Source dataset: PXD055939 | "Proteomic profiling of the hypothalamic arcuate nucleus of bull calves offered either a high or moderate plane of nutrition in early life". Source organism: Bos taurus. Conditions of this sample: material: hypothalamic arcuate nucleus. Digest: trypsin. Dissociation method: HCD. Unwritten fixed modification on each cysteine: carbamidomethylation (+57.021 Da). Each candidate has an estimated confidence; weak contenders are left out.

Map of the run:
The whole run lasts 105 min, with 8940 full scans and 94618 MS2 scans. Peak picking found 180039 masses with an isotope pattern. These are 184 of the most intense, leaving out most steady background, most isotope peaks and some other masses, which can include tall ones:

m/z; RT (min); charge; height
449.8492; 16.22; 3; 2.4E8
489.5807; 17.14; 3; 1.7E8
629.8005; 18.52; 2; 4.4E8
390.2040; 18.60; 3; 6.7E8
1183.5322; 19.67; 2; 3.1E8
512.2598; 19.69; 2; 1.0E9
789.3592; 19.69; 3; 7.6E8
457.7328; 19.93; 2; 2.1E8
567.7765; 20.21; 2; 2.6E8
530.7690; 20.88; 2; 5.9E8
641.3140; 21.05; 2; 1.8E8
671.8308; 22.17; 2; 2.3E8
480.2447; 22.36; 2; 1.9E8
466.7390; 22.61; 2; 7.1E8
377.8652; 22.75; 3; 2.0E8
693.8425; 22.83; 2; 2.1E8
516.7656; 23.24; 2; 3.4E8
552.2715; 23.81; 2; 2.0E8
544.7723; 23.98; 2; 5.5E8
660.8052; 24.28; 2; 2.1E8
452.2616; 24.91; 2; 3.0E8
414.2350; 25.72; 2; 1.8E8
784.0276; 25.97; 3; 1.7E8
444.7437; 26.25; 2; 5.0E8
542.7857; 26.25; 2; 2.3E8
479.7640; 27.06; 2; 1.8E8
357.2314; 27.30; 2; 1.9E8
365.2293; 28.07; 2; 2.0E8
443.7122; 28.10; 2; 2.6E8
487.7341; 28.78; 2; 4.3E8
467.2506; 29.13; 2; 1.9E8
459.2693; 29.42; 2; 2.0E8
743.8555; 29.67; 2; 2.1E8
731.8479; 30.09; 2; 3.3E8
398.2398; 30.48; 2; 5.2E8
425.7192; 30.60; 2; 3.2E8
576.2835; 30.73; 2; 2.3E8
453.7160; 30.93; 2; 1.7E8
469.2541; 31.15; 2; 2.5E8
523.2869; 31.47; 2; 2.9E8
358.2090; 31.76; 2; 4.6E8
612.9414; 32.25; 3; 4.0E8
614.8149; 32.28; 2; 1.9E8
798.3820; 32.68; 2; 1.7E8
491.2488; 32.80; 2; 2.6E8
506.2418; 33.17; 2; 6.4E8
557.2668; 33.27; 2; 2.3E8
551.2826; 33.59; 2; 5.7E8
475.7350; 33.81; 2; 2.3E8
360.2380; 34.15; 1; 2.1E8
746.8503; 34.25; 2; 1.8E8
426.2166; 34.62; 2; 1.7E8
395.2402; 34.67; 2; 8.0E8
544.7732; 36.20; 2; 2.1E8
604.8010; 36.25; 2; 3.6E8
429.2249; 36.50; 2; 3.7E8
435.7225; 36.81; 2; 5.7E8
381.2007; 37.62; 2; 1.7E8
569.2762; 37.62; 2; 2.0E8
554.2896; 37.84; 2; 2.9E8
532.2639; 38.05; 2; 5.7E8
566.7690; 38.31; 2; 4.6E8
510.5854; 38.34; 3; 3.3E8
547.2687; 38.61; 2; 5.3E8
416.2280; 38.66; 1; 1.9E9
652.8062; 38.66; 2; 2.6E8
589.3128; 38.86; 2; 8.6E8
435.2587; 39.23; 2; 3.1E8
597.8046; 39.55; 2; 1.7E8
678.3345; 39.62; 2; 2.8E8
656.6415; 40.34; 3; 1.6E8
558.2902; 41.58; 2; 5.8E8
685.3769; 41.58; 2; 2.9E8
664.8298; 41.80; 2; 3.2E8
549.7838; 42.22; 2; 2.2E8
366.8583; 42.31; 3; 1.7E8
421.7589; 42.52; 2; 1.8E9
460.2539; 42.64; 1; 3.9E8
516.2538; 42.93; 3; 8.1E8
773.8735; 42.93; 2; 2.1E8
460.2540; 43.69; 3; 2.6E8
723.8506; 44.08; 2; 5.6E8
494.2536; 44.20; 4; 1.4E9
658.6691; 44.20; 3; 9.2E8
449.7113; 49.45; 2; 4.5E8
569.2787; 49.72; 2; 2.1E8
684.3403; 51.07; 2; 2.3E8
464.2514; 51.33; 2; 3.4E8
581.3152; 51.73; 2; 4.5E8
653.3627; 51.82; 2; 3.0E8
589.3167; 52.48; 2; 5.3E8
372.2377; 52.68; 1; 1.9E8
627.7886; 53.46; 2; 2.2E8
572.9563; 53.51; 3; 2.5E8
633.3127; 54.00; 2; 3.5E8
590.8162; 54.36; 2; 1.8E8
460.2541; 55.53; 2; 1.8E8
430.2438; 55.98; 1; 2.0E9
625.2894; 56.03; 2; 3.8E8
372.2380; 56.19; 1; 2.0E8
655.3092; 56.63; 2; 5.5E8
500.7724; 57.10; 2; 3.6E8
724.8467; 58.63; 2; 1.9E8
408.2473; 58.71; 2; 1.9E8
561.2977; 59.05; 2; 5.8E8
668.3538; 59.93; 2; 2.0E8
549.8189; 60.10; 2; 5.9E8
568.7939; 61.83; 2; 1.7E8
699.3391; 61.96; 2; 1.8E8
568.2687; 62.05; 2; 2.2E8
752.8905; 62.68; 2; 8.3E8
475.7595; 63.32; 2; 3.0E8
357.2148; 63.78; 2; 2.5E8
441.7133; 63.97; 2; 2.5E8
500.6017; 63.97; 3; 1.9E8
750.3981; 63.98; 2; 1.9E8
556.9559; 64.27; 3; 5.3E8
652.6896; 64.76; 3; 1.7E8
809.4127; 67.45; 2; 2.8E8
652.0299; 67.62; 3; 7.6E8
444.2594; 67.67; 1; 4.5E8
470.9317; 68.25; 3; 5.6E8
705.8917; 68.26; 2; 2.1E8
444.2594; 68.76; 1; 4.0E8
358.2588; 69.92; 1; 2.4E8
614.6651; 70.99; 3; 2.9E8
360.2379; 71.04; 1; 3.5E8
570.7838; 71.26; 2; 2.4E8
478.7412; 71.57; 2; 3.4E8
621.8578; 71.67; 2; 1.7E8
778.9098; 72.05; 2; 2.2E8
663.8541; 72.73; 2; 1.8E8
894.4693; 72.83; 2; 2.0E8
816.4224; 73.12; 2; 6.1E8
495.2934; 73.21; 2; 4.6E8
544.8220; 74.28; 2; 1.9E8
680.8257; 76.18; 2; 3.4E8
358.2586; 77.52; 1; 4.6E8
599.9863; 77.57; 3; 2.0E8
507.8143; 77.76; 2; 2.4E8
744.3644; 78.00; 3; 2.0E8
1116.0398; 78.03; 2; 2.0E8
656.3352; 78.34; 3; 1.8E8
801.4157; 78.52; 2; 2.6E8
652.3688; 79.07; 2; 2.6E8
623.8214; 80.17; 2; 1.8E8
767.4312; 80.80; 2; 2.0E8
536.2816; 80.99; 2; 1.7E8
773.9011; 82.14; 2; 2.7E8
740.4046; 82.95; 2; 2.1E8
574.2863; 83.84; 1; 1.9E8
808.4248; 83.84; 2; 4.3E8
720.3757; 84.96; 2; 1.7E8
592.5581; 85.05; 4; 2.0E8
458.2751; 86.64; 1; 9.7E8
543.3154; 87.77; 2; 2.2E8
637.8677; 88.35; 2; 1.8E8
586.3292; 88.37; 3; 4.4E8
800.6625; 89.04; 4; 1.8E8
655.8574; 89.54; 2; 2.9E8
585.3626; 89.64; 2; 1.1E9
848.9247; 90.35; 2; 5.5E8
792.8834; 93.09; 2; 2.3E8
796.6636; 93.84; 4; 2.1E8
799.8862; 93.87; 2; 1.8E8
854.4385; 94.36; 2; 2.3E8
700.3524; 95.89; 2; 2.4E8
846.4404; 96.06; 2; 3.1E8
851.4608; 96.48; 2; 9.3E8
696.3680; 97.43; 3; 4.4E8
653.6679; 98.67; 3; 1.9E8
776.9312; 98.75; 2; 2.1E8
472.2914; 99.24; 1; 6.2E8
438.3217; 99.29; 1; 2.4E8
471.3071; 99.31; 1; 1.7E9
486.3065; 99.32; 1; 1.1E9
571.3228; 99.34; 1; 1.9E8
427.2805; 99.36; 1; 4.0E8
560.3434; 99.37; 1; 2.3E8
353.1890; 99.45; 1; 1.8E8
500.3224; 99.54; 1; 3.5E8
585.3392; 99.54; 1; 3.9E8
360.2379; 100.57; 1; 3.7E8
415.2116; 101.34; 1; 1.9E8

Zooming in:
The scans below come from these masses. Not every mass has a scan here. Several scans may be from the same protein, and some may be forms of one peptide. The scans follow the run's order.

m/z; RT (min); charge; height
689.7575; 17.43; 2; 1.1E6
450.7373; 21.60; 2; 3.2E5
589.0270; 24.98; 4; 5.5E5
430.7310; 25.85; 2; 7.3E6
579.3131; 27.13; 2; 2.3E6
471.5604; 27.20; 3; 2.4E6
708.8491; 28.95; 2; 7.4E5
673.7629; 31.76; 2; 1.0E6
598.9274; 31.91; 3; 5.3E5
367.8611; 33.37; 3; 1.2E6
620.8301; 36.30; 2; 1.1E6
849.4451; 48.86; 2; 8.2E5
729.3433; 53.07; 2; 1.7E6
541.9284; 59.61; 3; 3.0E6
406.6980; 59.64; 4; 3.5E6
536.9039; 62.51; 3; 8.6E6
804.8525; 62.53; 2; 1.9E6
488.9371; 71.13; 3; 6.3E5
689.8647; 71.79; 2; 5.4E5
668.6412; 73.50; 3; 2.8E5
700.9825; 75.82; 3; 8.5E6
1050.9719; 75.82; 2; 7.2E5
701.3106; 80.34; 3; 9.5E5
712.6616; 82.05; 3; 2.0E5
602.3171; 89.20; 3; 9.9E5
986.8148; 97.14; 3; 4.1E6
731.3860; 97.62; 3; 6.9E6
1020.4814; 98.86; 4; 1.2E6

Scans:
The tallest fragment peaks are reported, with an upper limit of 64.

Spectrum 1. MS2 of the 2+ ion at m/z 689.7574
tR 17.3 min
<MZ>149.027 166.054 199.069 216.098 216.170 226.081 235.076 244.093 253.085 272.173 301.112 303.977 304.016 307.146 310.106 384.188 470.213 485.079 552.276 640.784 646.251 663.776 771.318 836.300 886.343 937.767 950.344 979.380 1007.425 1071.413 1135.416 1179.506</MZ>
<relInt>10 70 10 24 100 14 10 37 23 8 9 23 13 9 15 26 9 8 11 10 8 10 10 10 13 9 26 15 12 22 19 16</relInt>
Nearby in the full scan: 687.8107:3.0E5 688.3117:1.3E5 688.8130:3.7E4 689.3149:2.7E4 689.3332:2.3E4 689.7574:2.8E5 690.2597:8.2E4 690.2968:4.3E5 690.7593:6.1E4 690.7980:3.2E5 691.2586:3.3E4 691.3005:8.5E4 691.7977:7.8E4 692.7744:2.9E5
Leading candidate: NEGQDAM(+15.99)M(+15.99)YCK - very high
From: Neuroplastin (NPTN, A0A3Q1LL79)
Explained peaks: 216.098 [a2] | 226.081 [b2-18] | 244.093 [b2] | 301.112 [b3] | 307.146 [y2] | 470.213 [y3] | 771.318 [y6-64] | 886.343 [y7-64] | 950.344 [y7] | 1135.416 [y9]

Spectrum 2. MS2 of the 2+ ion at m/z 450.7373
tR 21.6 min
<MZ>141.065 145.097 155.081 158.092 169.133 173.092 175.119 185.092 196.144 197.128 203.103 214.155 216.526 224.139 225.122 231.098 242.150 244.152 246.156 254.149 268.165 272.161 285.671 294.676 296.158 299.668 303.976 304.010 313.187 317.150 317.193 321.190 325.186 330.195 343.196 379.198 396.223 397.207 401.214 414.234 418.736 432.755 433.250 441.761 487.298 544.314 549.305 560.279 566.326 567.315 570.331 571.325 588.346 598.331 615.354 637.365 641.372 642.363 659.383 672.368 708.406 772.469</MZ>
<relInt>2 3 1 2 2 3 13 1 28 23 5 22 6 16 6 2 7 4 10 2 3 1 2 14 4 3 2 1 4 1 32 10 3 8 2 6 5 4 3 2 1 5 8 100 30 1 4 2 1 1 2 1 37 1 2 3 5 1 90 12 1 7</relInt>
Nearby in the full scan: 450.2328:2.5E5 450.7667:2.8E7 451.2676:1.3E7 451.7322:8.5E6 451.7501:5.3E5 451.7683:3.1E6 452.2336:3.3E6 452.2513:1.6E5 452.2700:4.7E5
Leading candidate: not identified

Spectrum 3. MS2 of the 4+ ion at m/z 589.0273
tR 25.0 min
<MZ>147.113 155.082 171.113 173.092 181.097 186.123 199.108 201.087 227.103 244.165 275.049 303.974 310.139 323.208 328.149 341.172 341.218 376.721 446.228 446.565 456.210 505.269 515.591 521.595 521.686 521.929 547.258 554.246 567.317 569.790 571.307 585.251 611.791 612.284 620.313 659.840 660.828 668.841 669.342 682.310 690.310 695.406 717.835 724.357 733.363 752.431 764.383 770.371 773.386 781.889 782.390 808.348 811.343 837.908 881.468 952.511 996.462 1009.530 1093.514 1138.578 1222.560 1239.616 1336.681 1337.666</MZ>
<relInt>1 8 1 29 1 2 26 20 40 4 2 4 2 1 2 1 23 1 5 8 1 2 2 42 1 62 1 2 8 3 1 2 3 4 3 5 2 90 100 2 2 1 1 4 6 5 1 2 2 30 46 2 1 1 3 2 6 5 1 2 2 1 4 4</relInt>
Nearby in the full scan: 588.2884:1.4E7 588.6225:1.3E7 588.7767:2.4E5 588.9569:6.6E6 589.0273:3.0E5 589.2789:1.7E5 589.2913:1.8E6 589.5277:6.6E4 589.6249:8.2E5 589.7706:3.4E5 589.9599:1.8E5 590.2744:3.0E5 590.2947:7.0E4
Leading candidate: none found
Seems to contain ions of: AEPEPTEGAEGKPEPPK [z=3] - 147.113 [y1] | 201.087 [b2] | 244.165 [y2] | 341.218 [y3] | 567.317 [y5] | 695.406 [y6] | 752.431 [y7] | 811.343 [b8] | 881.468 [y8] | 952.511 [y9] | 1009.530 [y10] | 1138.578 [y11] | 1239.616 [y12] | 1336.681 [y13]

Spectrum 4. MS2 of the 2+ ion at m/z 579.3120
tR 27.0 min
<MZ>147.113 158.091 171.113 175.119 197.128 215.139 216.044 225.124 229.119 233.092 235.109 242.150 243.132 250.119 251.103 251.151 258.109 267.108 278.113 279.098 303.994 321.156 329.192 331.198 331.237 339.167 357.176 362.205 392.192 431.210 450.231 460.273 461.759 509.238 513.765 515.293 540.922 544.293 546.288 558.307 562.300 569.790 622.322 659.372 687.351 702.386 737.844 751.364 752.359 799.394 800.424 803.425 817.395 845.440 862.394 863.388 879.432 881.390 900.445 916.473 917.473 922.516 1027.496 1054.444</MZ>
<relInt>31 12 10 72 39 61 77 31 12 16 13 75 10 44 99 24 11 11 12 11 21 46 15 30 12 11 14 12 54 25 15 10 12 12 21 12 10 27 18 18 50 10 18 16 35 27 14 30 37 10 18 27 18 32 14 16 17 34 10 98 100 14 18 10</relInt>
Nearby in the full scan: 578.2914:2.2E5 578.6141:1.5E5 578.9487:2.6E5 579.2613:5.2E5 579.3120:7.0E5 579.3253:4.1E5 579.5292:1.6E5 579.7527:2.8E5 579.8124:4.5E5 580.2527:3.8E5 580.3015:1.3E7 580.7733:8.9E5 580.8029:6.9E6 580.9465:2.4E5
Leading candidate: IQAGEISQPSK - very high
From: Partner of Y14 and mago (PYM1, A6QPH1)
Explained peaks: 147.113 [y1] | 225.124 [b2-17] | 242.150 [b2] | 258.109 [internal AGE] | 331.198 [y3] | 450.231 [y9-17^2+] | 513.765 [y10-18^2+] | 546.288 [y5] | 659.372 [y6] | 845.440 [y8] | 916.473 [y9] | 917.473 [y9 isotope]
Apparently also in the isolation window: DYQELM(+15.99)NTK [z=2] - 279.098 [b2] | 362.205 [y3] | 509.238 [y4] | 622.322 [y5] | 751.364 [y6]

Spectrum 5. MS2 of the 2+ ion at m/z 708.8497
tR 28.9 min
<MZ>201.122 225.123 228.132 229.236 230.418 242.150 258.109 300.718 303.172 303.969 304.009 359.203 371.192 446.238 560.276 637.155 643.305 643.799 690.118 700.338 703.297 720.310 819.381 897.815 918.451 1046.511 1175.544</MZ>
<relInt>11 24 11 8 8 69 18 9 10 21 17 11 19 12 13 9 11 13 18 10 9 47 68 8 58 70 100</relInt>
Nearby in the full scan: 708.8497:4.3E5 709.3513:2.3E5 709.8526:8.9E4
Leading candidate: LQEGAVVCNSPSR - very high
From: Plexin-B2 (PLXNB2, G3X755)
Explained peaks: 225.123 [b2-17] | 228.132 [internal GAV] | 242.150 [b2] | 258.109 [internal QE] | 359.203 [y3] | 371.192 [b3] | 446.238 [y4] | 560.276 [y5] | 643.305 [y12-18^2+] | 643.799 [y12-17^2+] | 700.338 [precursor-17^2+] | 703.297 [y6-17] | 720.310 [y6] | 819.381 [y7] | 918.451 [y8] | 1046.511 [y10] | 1175.544 [y11]

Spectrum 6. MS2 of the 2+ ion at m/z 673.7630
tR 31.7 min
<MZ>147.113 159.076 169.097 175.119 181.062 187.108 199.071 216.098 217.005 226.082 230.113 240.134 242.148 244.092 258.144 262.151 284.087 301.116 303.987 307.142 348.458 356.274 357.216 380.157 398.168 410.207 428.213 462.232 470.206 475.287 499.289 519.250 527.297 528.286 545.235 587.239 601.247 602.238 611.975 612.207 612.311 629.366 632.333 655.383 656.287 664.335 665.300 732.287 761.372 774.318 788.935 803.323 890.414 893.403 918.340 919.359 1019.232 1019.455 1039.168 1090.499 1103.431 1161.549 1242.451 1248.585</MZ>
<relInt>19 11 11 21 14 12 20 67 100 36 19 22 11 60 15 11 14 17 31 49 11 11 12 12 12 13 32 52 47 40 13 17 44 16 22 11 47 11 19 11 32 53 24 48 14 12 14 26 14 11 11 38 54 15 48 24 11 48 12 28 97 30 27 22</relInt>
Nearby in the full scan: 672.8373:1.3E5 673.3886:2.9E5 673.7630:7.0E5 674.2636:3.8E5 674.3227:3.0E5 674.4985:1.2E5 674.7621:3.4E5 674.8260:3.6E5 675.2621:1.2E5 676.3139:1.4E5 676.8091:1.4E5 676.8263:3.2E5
Compared with scan 1, this peptide measures about 31.99 Da lighter. The peaks in common include that scan's b2, b3, y2 and y3. Shifted by that mass: that scan's y9 to 1103.431.
Leading candidate: NEGQDAMMYCK - very high
From: Neuroplastin (NPTN, A0A3Q1LL79)
Explained peaks: 147.113 [y1] | 216.098 [a2] | 226.082 [b2-18] | 244.092 [b2] | 284.087 [b3-17] | 301.116 [b3] | 307.142 [y2] | 470.206 [y3] | 601.247 [y4] | 732.287 [y5] | 803.323 [y6] | 1103.431 [y9]

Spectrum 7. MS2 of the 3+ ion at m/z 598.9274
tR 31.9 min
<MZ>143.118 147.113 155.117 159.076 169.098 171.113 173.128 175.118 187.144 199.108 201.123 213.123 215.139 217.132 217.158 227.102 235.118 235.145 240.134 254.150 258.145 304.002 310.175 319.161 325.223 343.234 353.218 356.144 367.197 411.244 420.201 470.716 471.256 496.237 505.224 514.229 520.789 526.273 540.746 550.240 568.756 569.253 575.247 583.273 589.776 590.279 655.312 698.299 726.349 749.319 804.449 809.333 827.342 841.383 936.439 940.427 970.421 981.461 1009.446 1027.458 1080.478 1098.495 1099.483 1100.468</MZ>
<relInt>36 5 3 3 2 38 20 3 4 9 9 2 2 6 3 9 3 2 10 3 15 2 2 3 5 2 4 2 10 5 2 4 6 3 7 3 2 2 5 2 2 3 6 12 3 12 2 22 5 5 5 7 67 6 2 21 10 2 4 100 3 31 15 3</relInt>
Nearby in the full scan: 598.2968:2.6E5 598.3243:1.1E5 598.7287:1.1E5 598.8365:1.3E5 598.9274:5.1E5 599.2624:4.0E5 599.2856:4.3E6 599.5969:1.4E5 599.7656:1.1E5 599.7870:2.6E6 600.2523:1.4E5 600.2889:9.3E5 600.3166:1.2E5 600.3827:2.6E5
Leading candidate: APEPHVEEDDDELDGK - high
From: Rho GDP-dissociation inhibitor 2 (ARHGDIB, Q9TU03)
Explained peaks: 147.113 [y1] | 169.098 [b2] | 319.161 [y3] | 575.247 [y15^3+] | 749.319 [y13^2+]
Apparently also in the isolation window: VASLEDSEGYK [z=2] - 171.113 [b2] | 258.145 [b3] | 310.175 [y2] | 367.197 [y3] | 496.237 [y4] | 583.273 [y5] | 698.299 [y6] | 827.342 [y7] | 940.427 [y8] | 1027.458 [y9] | 1098.495 [y10]

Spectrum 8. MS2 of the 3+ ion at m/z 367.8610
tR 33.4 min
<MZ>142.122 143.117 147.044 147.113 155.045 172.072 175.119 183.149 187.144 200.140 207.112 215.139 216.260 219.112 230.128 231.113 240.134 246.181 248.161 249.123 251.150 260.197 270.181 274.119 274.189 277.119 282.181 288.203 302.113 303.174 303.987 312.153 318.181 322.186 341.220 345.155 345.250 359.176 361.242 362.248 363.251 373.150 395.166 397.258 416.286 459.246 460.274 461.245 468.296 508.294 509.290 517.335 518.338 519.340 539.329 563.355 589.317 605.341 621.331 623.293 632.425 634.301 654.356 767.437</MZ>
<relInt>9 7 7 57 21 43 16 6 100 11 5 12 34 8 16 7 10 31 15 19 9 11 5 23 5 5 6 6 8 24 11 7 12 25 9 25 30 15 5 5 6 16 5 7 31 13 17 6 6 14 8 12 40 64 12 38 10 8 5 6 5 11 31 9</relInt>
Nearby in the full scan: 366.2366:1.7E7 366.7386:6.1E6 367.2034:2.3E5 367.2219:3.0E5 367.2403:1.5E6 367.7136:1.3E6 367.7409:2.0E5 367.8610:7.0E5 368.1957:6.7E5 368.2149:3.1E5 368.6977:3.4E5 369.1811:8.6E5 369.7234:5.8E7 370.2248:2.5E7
Leading candidate: YGNIDAAHLK - high
From: glycine dehydrogenase (aminomethyl-transferring) (GLDC, A0AAA9TQS0)
Explained peaks: 147.113 [y1] | 260.197 [y2] | 397.258 [y3] | 461.245 [y9-17^2+] | 468.296 [y4] | 539.329 [y5] | 654.356 [y6] | 767.437 [y7]

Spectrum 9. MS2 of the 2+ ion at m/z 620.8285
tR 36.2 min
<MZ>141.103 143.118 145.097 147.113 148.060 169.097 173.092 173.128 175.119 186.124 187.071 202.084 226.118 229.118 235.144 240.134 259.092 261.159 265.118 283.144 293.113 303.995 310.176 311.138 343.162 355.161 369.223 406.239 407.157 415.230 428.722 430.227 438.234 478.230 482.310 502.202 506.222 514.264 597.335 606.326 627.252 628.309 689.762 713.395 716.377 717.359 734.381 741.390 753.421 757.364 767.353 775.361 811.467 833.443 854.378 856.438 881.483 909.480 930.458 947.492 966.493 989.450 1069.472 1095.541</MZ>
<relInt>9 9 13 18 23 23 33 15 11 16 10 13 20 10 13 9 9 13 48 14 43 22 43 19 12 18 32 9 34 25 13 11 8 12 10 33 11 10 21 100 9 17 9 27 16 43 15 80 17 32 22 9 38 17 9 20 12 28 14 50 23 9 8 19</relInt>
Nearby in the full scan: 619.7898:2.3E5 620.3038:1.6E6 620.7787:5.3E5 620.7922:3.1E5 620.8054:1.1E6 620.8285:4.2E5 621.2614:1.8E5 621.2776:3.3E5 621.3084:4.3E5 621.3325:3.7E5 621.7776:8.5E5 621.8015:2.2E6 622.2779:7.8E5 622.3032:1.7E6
Leading candidate: LDNSPVLSPGNK - high
From: non-specific serine/threonine protein kinase (MINK1, F6Q3P6)
Explained peaks: 147.113 [y1] | 229.118 [b2] | 261.159 [y2] | 343.162 [b3] | 406.239 [y8^2+] | 415.230 [y4] | 597.335 [y6-18] | 811.467 [y8]
Apparently also in the isolation window: YENVQPAGSFK [z=2] - 293.113 [b2] | 407.157 [b3] | 438.234 [y4] | 506.222 [b4] | 606.326 [y6] | 734.381 [y7] | 947.492 [y9]

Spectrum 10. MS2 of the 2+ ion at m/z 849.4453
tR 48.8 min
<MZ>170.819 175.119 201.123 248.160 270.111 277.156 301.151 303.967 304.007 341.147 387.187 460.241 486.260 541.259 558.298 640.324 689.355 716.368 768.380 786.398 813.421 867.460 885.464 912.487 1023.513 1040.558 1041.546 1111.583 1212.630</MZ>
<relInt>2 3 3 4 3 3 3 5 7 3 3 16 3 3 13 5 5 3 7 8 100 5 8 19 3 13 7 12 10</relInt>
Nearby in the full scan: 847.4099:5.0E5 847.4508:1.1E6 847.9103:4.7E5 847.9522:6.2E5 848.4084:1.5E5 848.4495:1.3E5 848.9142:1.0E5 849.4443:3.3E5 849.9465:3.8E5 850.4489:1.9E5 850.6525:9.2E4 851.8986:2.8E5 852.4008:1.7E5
Leading candidate: VSLGETAQVPSAPQASR - very high
From: Partner of Y14 and mago (PYM1, A6QPH1)
Explained peaks: 175.119 [y1] | 201.123 [internal SL] | 301.151 [internal TAQ] | 387.187 [internal SLGE] | 486.260 [b5] | 558.298 [y5] | 640.324 [b7-18] | 716.368 [y7] | 786.398 [b8] | 813.421 [y8] | 867.460 [b9-18] | 885.464 [b9] | 912.487 [y9] | 1023.513 [y10-17] | 1111.583 [y11] | 1212.630 [y12]

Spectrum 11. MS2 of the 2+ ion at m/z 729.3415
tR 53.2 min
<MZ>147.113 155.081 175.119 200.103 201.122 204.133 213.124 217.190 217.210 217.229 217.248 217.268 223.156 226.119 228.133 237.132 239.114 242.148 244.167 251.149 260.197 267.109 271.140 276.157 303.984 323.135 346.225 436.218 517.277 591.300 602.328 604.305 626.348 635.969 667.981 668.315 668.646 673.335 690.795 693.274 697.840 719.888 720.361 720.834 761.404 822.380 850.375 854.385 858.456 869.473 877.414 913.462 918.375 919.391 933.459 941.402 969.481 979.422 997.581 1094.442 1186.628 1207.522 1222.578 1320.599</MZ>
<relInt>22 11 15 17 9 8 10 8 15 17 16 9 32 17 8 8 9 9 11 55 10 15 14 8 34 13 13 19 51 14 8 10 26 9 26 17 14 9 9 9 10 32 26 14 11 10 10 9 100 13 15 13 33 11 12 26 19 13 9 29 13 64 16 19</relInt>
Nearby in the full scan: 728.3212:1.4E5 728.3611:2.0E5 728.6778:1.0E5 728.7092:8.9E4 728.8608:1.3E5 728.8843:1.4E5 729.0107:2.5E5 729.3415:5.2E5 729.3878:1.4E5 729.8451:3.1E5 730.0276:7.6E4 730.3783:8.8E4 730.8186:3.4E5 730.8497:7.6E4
Leading candidate: HLIDEMDLNSDR - very high
From: Reticulocalbin-2 (RCN2, Q0VCQ9)
Explained peaks: 175.119 [y1] | 223.156 [a2] | 251.149 [b2] | 346.225 [b3-18] | 604.305 [y5] | 720.834 [precursor-17^2+] | 850.375 [y7] | 854.385 [b7] | 979.422 [y8] | 1094.442 [y9] | 1207.522 [y10] | 1320.599 [y11]

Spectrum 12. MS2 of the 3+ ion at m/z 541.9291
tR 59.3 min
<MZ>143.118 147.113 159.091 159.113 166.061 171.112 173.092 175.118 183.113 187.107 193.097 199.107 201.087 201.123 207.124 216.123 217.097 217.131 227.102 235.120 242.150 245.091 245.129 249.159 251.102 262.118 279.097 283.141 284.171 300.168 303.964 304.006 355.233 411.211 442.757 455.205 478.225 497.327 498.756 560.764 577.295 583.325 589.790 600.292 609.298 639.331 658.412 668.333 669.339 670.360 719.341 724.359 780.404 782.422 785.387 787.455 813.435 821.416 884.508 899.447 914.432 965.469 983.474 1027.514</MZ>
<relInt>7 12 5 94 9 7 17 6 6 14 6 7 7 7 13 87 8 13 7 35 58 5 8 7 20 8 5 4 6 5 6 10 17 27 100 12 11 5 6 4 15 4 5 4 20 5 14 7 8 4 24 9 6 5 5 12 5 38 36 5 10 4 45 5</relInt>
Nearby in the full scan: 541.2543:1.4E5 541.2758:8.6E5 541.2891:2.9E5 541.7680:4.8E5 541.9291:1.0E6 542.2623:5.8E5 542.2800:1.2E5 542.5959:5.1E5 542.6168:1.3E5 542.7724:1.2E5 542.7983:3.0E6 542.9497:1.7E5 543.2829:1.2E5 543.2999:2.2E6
Leading candidate: SVGYPHPEWTWHK - very high
From: Neuroplastin (NPTN, A0A3Q1LL79)
Explained peaks: 147.113 [y1] | 159.091 [imm. W] | 159.113 [a2] | 187.107 [b2] | 284.171 [y2] | 455.205 [internal GYPH] | 560.764 [y8^2+] | 600.292 [y9-18^2+] | 609.298 [y9^2+] | 719.341 [y11^2+] | 965.469 [y7-18] | 983.474 [y7]
Apparently also in the isolation window: FNPFVTSDR [z=2] - 175.118 [y1] | 262.118 [b2] | 478.225 [y4] | 577.295 [y5] | 724.359 [y6] | 821.416 [y7]

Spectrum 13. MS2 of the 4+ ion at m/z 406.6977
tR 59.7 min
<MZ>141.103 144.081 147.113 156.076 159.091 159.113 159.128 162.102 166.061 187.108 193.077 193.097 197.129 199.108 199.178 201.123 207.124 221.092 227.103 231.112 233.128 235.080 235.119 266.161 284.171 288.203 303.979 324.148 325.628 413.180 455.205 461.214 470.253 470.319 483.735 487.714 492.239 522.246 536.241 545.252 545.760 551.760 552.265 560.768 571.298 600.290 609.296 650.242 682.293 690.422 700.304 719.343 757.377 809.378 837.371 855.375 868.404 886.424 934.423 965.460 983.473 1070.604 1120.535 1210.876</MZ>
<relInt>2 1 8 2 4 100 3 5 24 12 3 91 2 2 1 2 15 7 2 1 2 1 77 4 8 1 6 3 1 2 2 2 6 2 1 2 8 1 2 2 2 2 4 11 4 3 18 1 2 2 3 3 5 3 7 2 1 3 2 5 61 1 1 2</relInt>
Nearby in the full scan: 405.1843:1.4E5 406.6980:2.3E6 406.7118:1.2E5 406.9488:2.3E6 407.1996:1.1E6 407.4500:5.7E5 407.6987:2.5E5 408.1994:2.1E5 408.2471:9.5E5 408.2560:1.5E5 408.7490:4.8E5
Same neutral mass as scan 12, in a different charge state and at about the same time. Shared peaks include that scan's b2, y1, y2, y7, y8^2+, y9^2+ and y11^2+.
Leading candidate: SVGYPHPEWTWHK - very high
From: Neuroplastin (NPTN, A0A3Q1LL79)
Explained peaks: 147.113 [y1] | 159.091 [imm. W] | 159.113 [a2] | 187.108 [b2] | 193.097 [internal GY-28] | 199.108 [internal PE-28] | 207.124 [internal PH-28] | 221.092 [internal GY] | 227.103 [internal PE] | 235.119 [internal PH] | 266.161 [y2-18] | 284.171 [y2] | 324.148 [internal WH] | 413.180 [internal PEW] | 455.205 [internal GYPH] | 461.214 [internal PHPE] | 470.253 [y3] | 492.239 [y7^2+] | 551.760 [y8-18^2+] | 560.768 [y8^2+] | 571.298 [y4] | 600.290 [y9-18^2+] | 609.296 [y9^2+] | 700.304 [internal PEWTW] | 719.343 [y11^2+] | 757.377 [y5] | 837.371 [internal PEWTWH] | 868.404 [y6-18] | 886.424 [y6] | 965.460 [y7-18] | 983.473 [y7] | 1120.535 [y8]

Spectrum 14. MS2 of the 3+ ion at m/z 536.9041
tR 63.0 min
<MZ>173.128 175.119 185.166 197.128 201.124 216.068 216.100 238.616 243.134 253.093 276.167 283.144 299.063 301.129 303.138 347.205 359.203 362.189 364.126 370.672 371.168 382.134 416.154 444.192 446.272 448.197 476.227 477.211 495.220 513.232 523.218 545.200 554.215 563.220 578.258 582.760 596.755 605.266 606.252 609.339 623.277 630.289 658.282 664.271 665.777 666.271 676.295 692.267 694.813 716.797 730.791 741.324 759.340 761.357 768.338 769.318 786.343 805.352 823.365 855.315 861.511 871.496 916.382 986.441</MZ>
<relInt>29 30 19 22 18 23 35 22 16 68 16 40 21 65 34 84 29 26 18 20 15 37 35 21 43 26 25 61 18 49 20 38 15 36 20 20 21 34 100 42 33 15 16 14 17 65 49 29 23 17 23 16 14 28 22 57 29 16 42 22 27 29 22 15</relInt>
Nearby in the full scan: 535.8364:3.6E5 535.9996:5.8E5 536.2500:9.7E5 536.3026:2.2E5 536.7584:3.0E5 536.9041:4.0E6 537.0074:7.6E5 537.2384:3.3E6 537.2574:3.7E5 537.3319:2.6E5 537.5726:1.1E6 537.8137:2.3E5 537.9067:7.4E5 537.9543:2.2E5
Leading candidate: QLHDEYFYHDEL - high
From: Reticulocalbin-2 (RCN2, Q0VCQ9)
Explained peaks: 238.616 [b4-18^2+] | 243.134 [y2-18] | 253.093 [internal HD] | 301.129 [internal YH] | 303.138 [b5-18^2+] | 364.126 [internal HDE-18] | 382.134 [internal HDE] | 416.154 [internal YHD] | 448.197 [internal FYH] | 476.227 [b4-18] | 477.211 [b4-17] | 495.220 [y4-18] | 513.232 [y4] | 545.200 [internal HDEY] | 605.266 [b5-18] | 606.252 [b5-17] | 623.277 [b5] | 658.282 [y5-18] | 665.777 [b10-18^2+] | 666.271 [b10-17^2+] | 676.295 [y5] | 730.791 [b11-17^2+] | 768.338 [b6-18] | 769.318 [b6-17] | 786.343 [b6] | 805.352 [y6-18] | 823.365 [y6] | 916.382 [b7-17]

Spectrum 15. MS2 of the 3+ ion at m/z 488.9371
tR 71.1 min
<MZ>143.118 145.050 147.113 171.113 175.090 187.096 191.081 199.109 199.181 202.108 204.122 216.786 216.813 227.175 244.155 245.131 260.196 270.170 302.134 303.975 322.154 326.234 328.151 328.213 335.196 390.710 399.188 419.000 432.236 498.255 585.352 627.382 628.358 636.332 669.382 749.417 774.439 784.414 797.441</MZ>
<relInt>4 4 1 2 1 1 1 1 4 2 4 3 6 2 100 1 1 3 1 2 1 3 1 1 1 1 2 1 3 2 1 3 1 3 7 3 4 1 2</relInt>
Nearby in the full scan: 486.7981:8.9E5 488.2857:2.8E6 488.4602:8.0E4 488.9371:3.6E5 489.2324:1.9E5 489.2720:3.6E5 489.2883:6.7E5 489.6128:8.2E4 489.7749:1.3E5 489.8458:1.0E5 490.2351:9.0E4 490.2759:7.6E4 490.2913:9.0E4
Leading candidate: GLPTEAVQPFHLR - high
From: U5 small nuclear ribonucleoprotein TSSC4 (TSSC4, Q1LZD3)
Explained peaks: 143.118 [a2] | 171.113 [b2] | 335.196 [y5^2+] | 390.710 [y6-17^2+] | 432.236 [y11^3+] | 498.255 [b5] | 669.382 [y5] | 797.441 [y6]

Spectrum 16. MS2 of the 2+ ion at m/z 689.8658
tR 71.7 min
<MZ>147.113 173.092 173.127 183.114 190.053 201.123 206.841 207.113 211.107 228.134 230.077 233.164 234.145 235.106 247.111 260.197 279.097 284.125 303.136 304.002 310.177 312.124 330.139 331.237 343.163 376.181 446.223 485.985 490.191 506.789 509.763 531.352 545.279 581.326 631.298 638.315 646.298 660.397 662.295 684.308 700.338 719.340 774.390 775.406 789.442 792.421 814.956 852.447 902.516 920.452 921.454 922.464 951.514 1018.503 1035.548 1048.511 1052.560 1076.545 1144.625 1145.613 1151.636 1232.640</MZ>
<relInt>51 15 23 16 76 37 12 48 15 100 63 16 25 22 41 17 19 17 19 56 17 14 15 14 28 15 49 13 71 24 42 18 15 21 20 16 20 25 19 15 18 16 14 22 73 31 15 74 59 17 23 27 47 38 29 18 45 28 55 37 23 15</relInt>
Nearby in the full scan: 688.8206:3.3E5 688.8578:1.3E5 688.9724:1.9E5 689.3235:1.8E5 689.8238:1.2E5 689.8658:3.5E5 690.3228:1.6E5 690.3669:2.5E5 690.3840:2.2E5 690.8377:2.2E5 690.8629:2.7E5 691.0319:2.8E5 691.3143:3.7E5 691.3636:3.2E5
Leading candidate: FSGGQLEESLALK - very high
From: Methionine--tRNA ligase, cytoplasmic (MARS1, F1MDW1)
Explained peaks: 147.113 [y1] | 207.113 [a2] | 235.106 [b2] | 260.197 [y2] | 330.139 [internal SGGQ] | 331.237 [y3] | 506.789 [y9-18^2+] | 531.352 [y5] | 660.397 [y6] | 719.340 [b7] | 789.442 [y7] | 902.516 [y8] | 1048.511 [b10] | 1144.625 [y11] | 1232.640 [b12]

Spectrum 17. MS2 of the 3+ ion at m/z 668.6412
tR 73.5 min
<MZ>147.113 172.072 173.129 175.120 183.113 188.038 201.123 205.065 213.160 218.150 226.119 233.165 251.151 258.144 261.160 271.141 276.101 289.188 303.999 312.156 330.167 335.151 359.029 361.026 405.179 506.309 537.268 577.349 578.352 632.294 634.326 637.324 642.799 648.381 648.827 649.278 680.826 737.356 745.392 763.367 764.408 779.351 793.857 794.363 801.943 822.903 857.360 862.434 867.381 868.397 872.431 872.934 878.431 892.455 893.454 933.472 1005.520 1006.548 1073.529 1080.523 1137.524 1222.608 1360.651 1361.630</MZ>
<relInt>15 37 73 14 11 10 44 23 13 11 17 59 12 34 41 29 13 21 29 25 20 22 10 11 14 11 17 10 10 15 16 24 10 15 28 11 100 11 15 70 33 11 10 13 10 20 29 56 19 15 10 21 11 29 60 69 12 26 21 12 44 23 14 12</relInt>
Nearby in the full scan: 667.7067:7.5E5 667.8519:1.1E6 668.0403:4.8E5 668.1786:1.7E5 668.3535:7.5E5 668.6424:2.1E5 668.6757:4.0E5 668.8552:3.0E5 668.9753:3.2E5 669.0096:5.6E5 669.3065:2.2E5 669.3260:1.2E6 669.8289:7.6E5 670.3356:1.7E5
Leading candidate: GNVFLTSHQYPFYDCR - high
From: Plexin-B2 (PLXNB2, G3X755)
Explained peaks: 172.072 [b2] | 175.120 [y1] | 271.141 [b3] | 335.151 [y2] | 793.857 [y12^2+] | 794.363 [y12^2+ isotope] | 857.360 [y6]
Apparently also in the isolation window: SLGM(+15.99)AVEDMVAAK [z=2] - 147.113 [y1] | 201.123 [b2] | 218.150 [y2] | 258.144 [b3] | 289.188 [y3] | 405.179 [b4] | 634.326 [y6] | 763.367 [y7] | 862.434 [y8] | 933.472 [y9] | 1137.524 [y11]

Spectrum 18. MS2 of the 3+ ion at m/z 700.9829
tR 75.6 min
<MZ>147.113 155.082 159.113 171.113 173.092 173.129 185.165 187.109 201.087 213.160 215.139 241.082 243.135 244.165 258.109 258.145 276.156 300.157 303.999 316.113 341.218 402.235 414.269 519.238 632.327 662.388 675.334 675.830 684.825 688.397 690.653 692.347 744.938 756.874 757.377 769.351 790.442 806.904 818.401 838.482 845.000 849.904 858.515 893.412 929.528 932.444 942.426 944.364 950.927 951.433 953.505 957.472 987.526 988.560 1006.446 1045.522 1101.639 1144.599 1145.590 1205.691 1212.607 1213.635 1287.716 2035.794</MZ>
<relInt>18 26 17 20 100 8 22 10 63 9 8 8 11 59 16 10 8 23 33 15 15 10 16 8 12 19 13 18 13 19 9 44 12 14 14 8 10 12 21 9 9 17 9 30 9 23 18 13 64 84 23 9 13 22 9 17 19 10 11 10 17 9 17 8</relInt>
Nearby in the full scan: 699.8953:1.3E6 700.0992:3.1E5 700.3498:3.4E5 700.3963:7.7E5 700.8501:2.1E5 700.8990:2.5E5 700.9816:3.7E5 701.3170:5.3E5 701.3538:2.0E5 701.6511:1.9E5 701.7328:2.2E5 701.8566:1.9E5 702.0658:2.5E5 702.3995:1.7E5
Leading candidate: AEDSGEYHCVYQFLSAPK - very high
From: Neuroplastin (NPTN, A0A3Q1LL79)
Explained peaks: 147.113 [y1] | 173.092 [a2] | 201.087 [b2] | 244.165 [y2] | 316.113 [b3] | 402.235 [y4] | 662.388 [y6] | 675.334 [y11^2+] | 675.830 [y11^2+ isotope] | 756.874 [y12^2+] | 757.377 [y12^2+ isotope] | 790.442 [y7] | 849.904 [y14^2+] | 893.412 [y15^2+] | 942.426 [y16-17^2+] | 950.927 [y16^2+] | 951.433 [y16^2+ isotope] | 953.505 [y8] | 1006.446 [y17-18^2+] | 1212.607 [y10]
Apparently also in the isolation window: QEVLNWLNEEK [z=2] - 258.109 [b2] | 276.156 [y2] | 519.238 [y4] | 632.327 [y5] | 818.401 [y6] | 932.444 [y7] | 1144.599 [y9]

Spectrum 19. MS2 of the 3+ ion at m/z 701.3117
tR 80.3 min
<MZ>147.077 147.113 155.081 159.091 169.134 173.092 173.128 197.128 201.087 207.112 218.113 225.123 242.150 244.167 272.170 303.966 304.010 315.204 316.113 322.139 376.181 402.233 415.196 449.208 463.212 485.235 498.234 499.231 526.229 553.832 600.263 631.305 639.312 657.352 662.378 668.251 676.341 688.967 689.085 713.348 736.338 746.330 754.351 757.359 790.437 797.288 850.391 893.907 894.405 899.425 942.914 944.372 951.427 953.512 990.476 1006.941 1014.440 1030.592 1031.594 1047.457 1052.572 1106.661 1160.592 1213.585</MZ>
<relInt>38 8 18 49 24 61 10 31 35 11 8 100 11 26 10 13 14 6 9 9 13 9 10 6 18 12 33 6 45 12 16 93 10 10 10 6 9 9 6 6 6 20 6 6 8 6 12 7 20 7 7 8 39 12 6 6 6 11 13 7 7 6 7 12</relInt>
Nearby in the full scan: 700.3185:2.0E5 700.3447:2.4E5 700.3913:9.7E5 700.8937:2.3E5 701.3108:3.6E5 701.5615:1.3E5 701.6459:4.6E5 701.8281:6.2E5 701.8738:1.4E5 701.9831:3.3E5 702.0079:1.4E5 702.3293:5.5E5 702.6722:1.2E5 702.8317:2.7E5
Leading candidate: AEDSGEYHCVYQ(+0.98)FLSAPK - very low
From: Neuroplastin (NPTN, A0A3Q1LL79), if the peptide is right
Explained peaks: 147.113 [y1] | 173.092 [a2] | 201.087 [b2] | 244.167 [y2] | 315.204 [y3] | 316.113 [b3] | 402.233 [y4] | 662.378 [y6] | 757.359 [y12^2+] | 850.391 [y14^2+] | 893.907 [y15^2+] | 942.914 [y16-17^2+] | 951.427 [y16^2+] | 1006.941 [y17-18^2+] | 1213.585 [y10]

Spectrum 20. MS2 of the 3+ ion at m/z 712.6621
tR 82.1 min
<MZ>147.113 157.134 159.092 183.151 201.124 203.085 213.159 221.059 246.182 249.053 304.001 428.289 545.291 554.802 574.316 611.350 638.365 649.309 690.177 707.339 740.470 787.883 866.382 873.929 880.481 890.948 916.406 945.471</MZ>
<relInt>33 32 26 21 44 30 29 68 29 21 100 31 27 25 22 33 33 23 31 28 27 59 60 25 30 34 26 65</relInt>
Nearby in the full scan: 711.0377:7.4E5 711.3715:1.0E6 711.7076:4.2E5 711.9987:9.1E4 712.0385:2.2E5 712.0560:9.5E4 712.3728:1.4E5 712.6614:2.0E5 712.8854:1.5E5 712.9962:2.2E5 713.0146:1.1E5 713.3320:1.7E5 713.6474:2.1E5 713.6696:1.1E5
Leading candidate: not identified

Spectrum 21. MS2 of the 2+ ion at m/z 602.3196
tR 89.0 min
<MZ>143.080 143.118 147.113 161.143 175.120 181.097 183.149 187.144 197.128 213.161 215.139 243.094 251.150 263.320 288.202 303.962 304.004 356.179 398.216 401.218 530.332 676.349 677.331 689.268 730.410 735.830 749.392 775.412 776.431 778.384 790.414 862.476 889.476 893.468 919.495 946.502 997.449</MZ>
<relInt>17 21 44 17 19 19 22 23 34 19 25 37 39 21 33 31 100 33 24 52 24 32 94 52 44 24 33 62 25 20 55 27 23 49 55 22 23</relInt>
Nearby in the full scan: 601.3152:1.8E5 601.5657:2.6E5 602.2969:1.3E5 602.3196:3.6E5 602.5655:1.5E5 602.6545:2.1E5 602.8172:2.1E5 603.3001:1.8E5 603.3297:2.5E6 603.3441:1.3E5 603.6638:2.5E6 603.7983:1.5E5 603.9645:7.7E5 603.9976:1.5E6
Leading candidate: no peptide assigned

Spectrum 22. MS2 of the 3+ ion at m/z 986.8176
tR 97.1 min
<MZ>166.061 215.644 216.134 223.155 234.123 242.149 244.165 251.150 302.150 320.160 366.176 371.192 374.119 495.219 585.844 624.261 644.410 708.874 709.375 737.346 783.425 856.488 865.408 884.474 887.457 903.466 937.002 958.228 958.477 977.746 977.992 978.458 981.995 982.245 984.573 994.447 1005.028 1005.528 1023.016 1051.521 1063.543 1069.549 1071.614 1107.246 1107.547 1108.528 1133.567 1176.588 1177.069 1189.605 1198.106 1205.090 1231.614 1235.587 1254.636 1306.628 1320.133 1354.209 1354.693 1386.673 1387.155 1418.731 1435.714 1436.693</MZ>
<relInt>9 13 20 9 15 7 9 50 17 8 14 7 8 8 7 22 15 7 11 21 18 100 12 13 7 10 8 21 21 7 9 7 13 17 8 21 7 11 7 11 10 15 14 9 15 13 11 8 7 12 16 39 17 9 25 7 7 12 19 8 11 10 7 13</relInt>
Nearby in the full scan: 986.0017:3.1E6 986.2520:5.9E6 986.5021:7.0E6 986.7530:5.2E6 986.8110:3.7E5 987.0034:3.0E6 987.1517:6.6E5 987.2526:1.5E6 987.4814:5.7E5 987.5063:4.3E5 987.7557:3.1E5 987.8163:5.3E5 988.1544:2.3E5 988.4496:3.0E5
Leading candidate: ATFMVGSYGPRPEEYEFLTPIEEAPK - high
From: Rho GDP-dissociation inhibitor 2 (ARHGDIB, Q9TU03)
Explained peaks: 244.165 [y2] | 302.150 [b3-18] | 320.160 [b3] | 783.425 [y7] | 884.474 [y8] | 1023.016 [y17^2+] | 1051.521 [y18^2+] | 1176.588 [y20^2+] | 1205.090 [y21^2+] | 1254.636 [y22^2+] | 1320.133 [y23^2+] | 1418.731 [y12-18]
Apparently also in the isolation window: LHDEEIQELQAQIQEQHVQIDMDVSKPDLTAALR [z=4] - 251.150 [b2] | 366.176 [b3] | 495.219 [b4] | 624.261 [b5] | 644.410 [y6] | 737.346 [b6] | 856.488 [y8] | 865.408 [b7] | 994.447 [b8] | 1071.614 [y10] | 1235.587 [b10] | 1306.628 [b11]

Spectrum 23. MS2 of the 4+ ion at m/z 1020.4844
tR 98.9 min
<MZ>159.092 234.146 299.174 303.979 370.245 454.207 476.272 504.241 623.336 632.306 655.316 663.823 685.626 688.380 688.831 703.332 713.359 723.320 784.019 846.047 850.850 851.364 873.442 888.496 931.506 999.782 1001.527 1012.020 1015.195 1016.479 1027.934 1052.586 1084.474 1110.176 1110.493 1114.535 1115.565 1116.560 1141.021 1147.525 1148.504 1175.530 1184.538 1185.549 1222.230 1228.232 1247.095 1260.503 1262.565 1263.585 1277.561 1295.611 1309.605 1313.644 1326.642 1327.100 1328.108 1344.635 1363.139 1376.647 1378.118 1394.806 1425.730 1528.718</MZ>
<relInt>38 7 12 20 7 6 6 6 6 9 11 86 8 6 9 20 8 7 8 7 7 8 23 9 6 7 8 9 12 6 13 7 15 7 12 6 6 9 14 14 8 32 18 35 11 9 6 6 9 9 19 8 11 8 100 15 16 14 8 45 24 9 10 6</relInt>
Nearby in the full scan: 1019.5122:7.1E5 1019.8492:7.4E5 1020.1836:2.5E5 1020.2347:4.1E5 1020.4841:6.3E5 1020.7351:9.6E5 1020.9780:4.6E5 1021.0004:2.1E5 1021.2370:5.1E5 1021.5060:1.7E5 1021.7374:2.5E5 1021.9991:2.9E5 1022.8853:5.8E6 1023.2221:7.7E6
Leading candidate: FM(+15.99)NDYDRDADGRLDPQELLSWVVPNNQGIAQEEAR picked at isotope +1 - high
From: Reticulocalbin-2 (RCN2, Q0VCQ9)
Explained peaks: 159.092 [imm. W] | 299.174 [internal QGI] | 454.207 [internal PNNQ] | 504.241 [y4] | 632.306 [y5] | 655.316 [y12-17^2+] | 663.823 [y12^2+] | 685.626 [b17^3+] | 703.332 [y6] | 713.359 [y13^2+] | 723.320 [b18^3+] | 850.850 [b14^2+] | 873.442 [y8] | 1027.934 [b17^2+] | 1084.474 [b18^2+] | 1115.565 [y10] | 1116.560 [y10 isotope] | 1141.021 [b19^2+] | 1175.530 [b20-18^2+] | 1184.538 [b20^2+] | 1277.561 [b21^2+] | 1309.605 [y12-17] | 1326.642 [y12] | 1327.100 [b22^2+] | 1376.647 [b23^2+] | 1425.730 [y13]

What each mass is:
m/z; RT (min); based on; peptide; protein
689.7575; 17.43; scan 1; NEGQDAM(+15.99)M(+15.99)YCK; NPTN
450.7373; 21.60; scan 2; unknown; -
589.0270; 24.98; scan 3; unknown; -
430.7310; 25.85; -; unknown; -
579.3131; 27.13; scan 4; IQAGEISQPSK; PYM1
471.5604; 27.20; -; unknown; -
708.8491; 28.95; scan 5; LQEGAVVCNSPSR; PLXNB2
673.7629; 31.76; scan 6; NEGQDAMMYCK; NPTN
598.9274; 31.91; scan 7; APEPHVEEDDDELDGK; ARHGDIB
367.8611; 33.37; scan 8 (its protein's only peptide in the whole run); YGNIDAAHLK; GLDC (rests on one peptide)
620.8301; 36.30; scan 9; LDNSPVLSPGNK; MINK1
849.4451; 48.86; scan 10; VSLGETAQVPSAPQASR; PYM1
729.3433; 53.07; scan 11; HLIDEMDLNSDR; RCN2
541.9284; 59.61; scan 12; SVGYPHPEWTWHK; NPTN
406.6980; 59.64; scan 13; SVGYPHPEWTWHK; NPTN
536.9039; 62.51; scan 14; QLHDEYFYHDEL; RCN2
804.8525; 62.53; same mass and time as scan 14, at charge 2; QLHDEYFYHDEL; RCN2
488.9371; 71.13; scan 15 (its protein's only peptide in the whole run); GLPTEAVQPFHLR; TSSC4 (rests on one peptide)
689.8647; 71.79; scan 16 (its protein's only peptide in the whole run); FSGGQLEESLALK; MARS1 (rests on one peptide)
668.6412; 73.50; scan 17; GNVFLTSHQYPFYDCR; PLXNB2
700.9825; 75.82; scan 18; AEDSGEYHCVYQFLSAPK; NPTN
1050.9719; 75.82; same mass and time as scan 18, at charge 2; AEDSGEYHCVYQFLSAPK; NPTN
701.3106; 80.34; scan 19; AEDSGEYHCVYQ(+0.98)FLSAPK (only a guess); NPTN, if the peptide is right
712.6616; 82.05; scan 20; unknown; -
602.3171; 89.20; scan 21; unknown; -
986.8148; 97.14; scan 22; ATFMVGSYGPRPEEYEFLTPIEEAPK; ARHGDIB
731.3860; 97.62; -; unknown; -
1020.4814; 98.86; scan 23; FM(+15.99)NDYDRDADGRLDPQELLSWVVPNNQGIAQEEAR picked at isotope +1; RCN2

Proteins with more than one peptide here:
- Scans 1, 6, 12, 13 and 18: 3 peptides of Neuroplastin (NPTN, A0A3Q1LL79). These scans cover residues 210-227 and 250-273 of its 398 residues. Scan 19 may belong here too.
- Scans 4 and 10: 2 peptides of Partner of Y14 and mago (PYM1, A6QPH1). These scans cover residues 115-131 and 170-180 of its 203 residues.
- Scans 5 and 17: 2 peptides of Plexin-B2 (PLXNB2, G3X755). These scans cover residues 664-676 and 700-715 of its 1938 residues.
- Scans 7 and 22: 2 peptides of Rho GDP-dissociation inhibitor 2 (ARHGDIB, Q9TU03). These scans cover residues 5-20 and 138-163 of its 200 residues.
- Scans 11, 14 and 23: 3 peptides of Reticulocalbin-2 (RCN2, Q0VCQ9). These scans cover residues 235-281 and 306-317 of its 317 residues.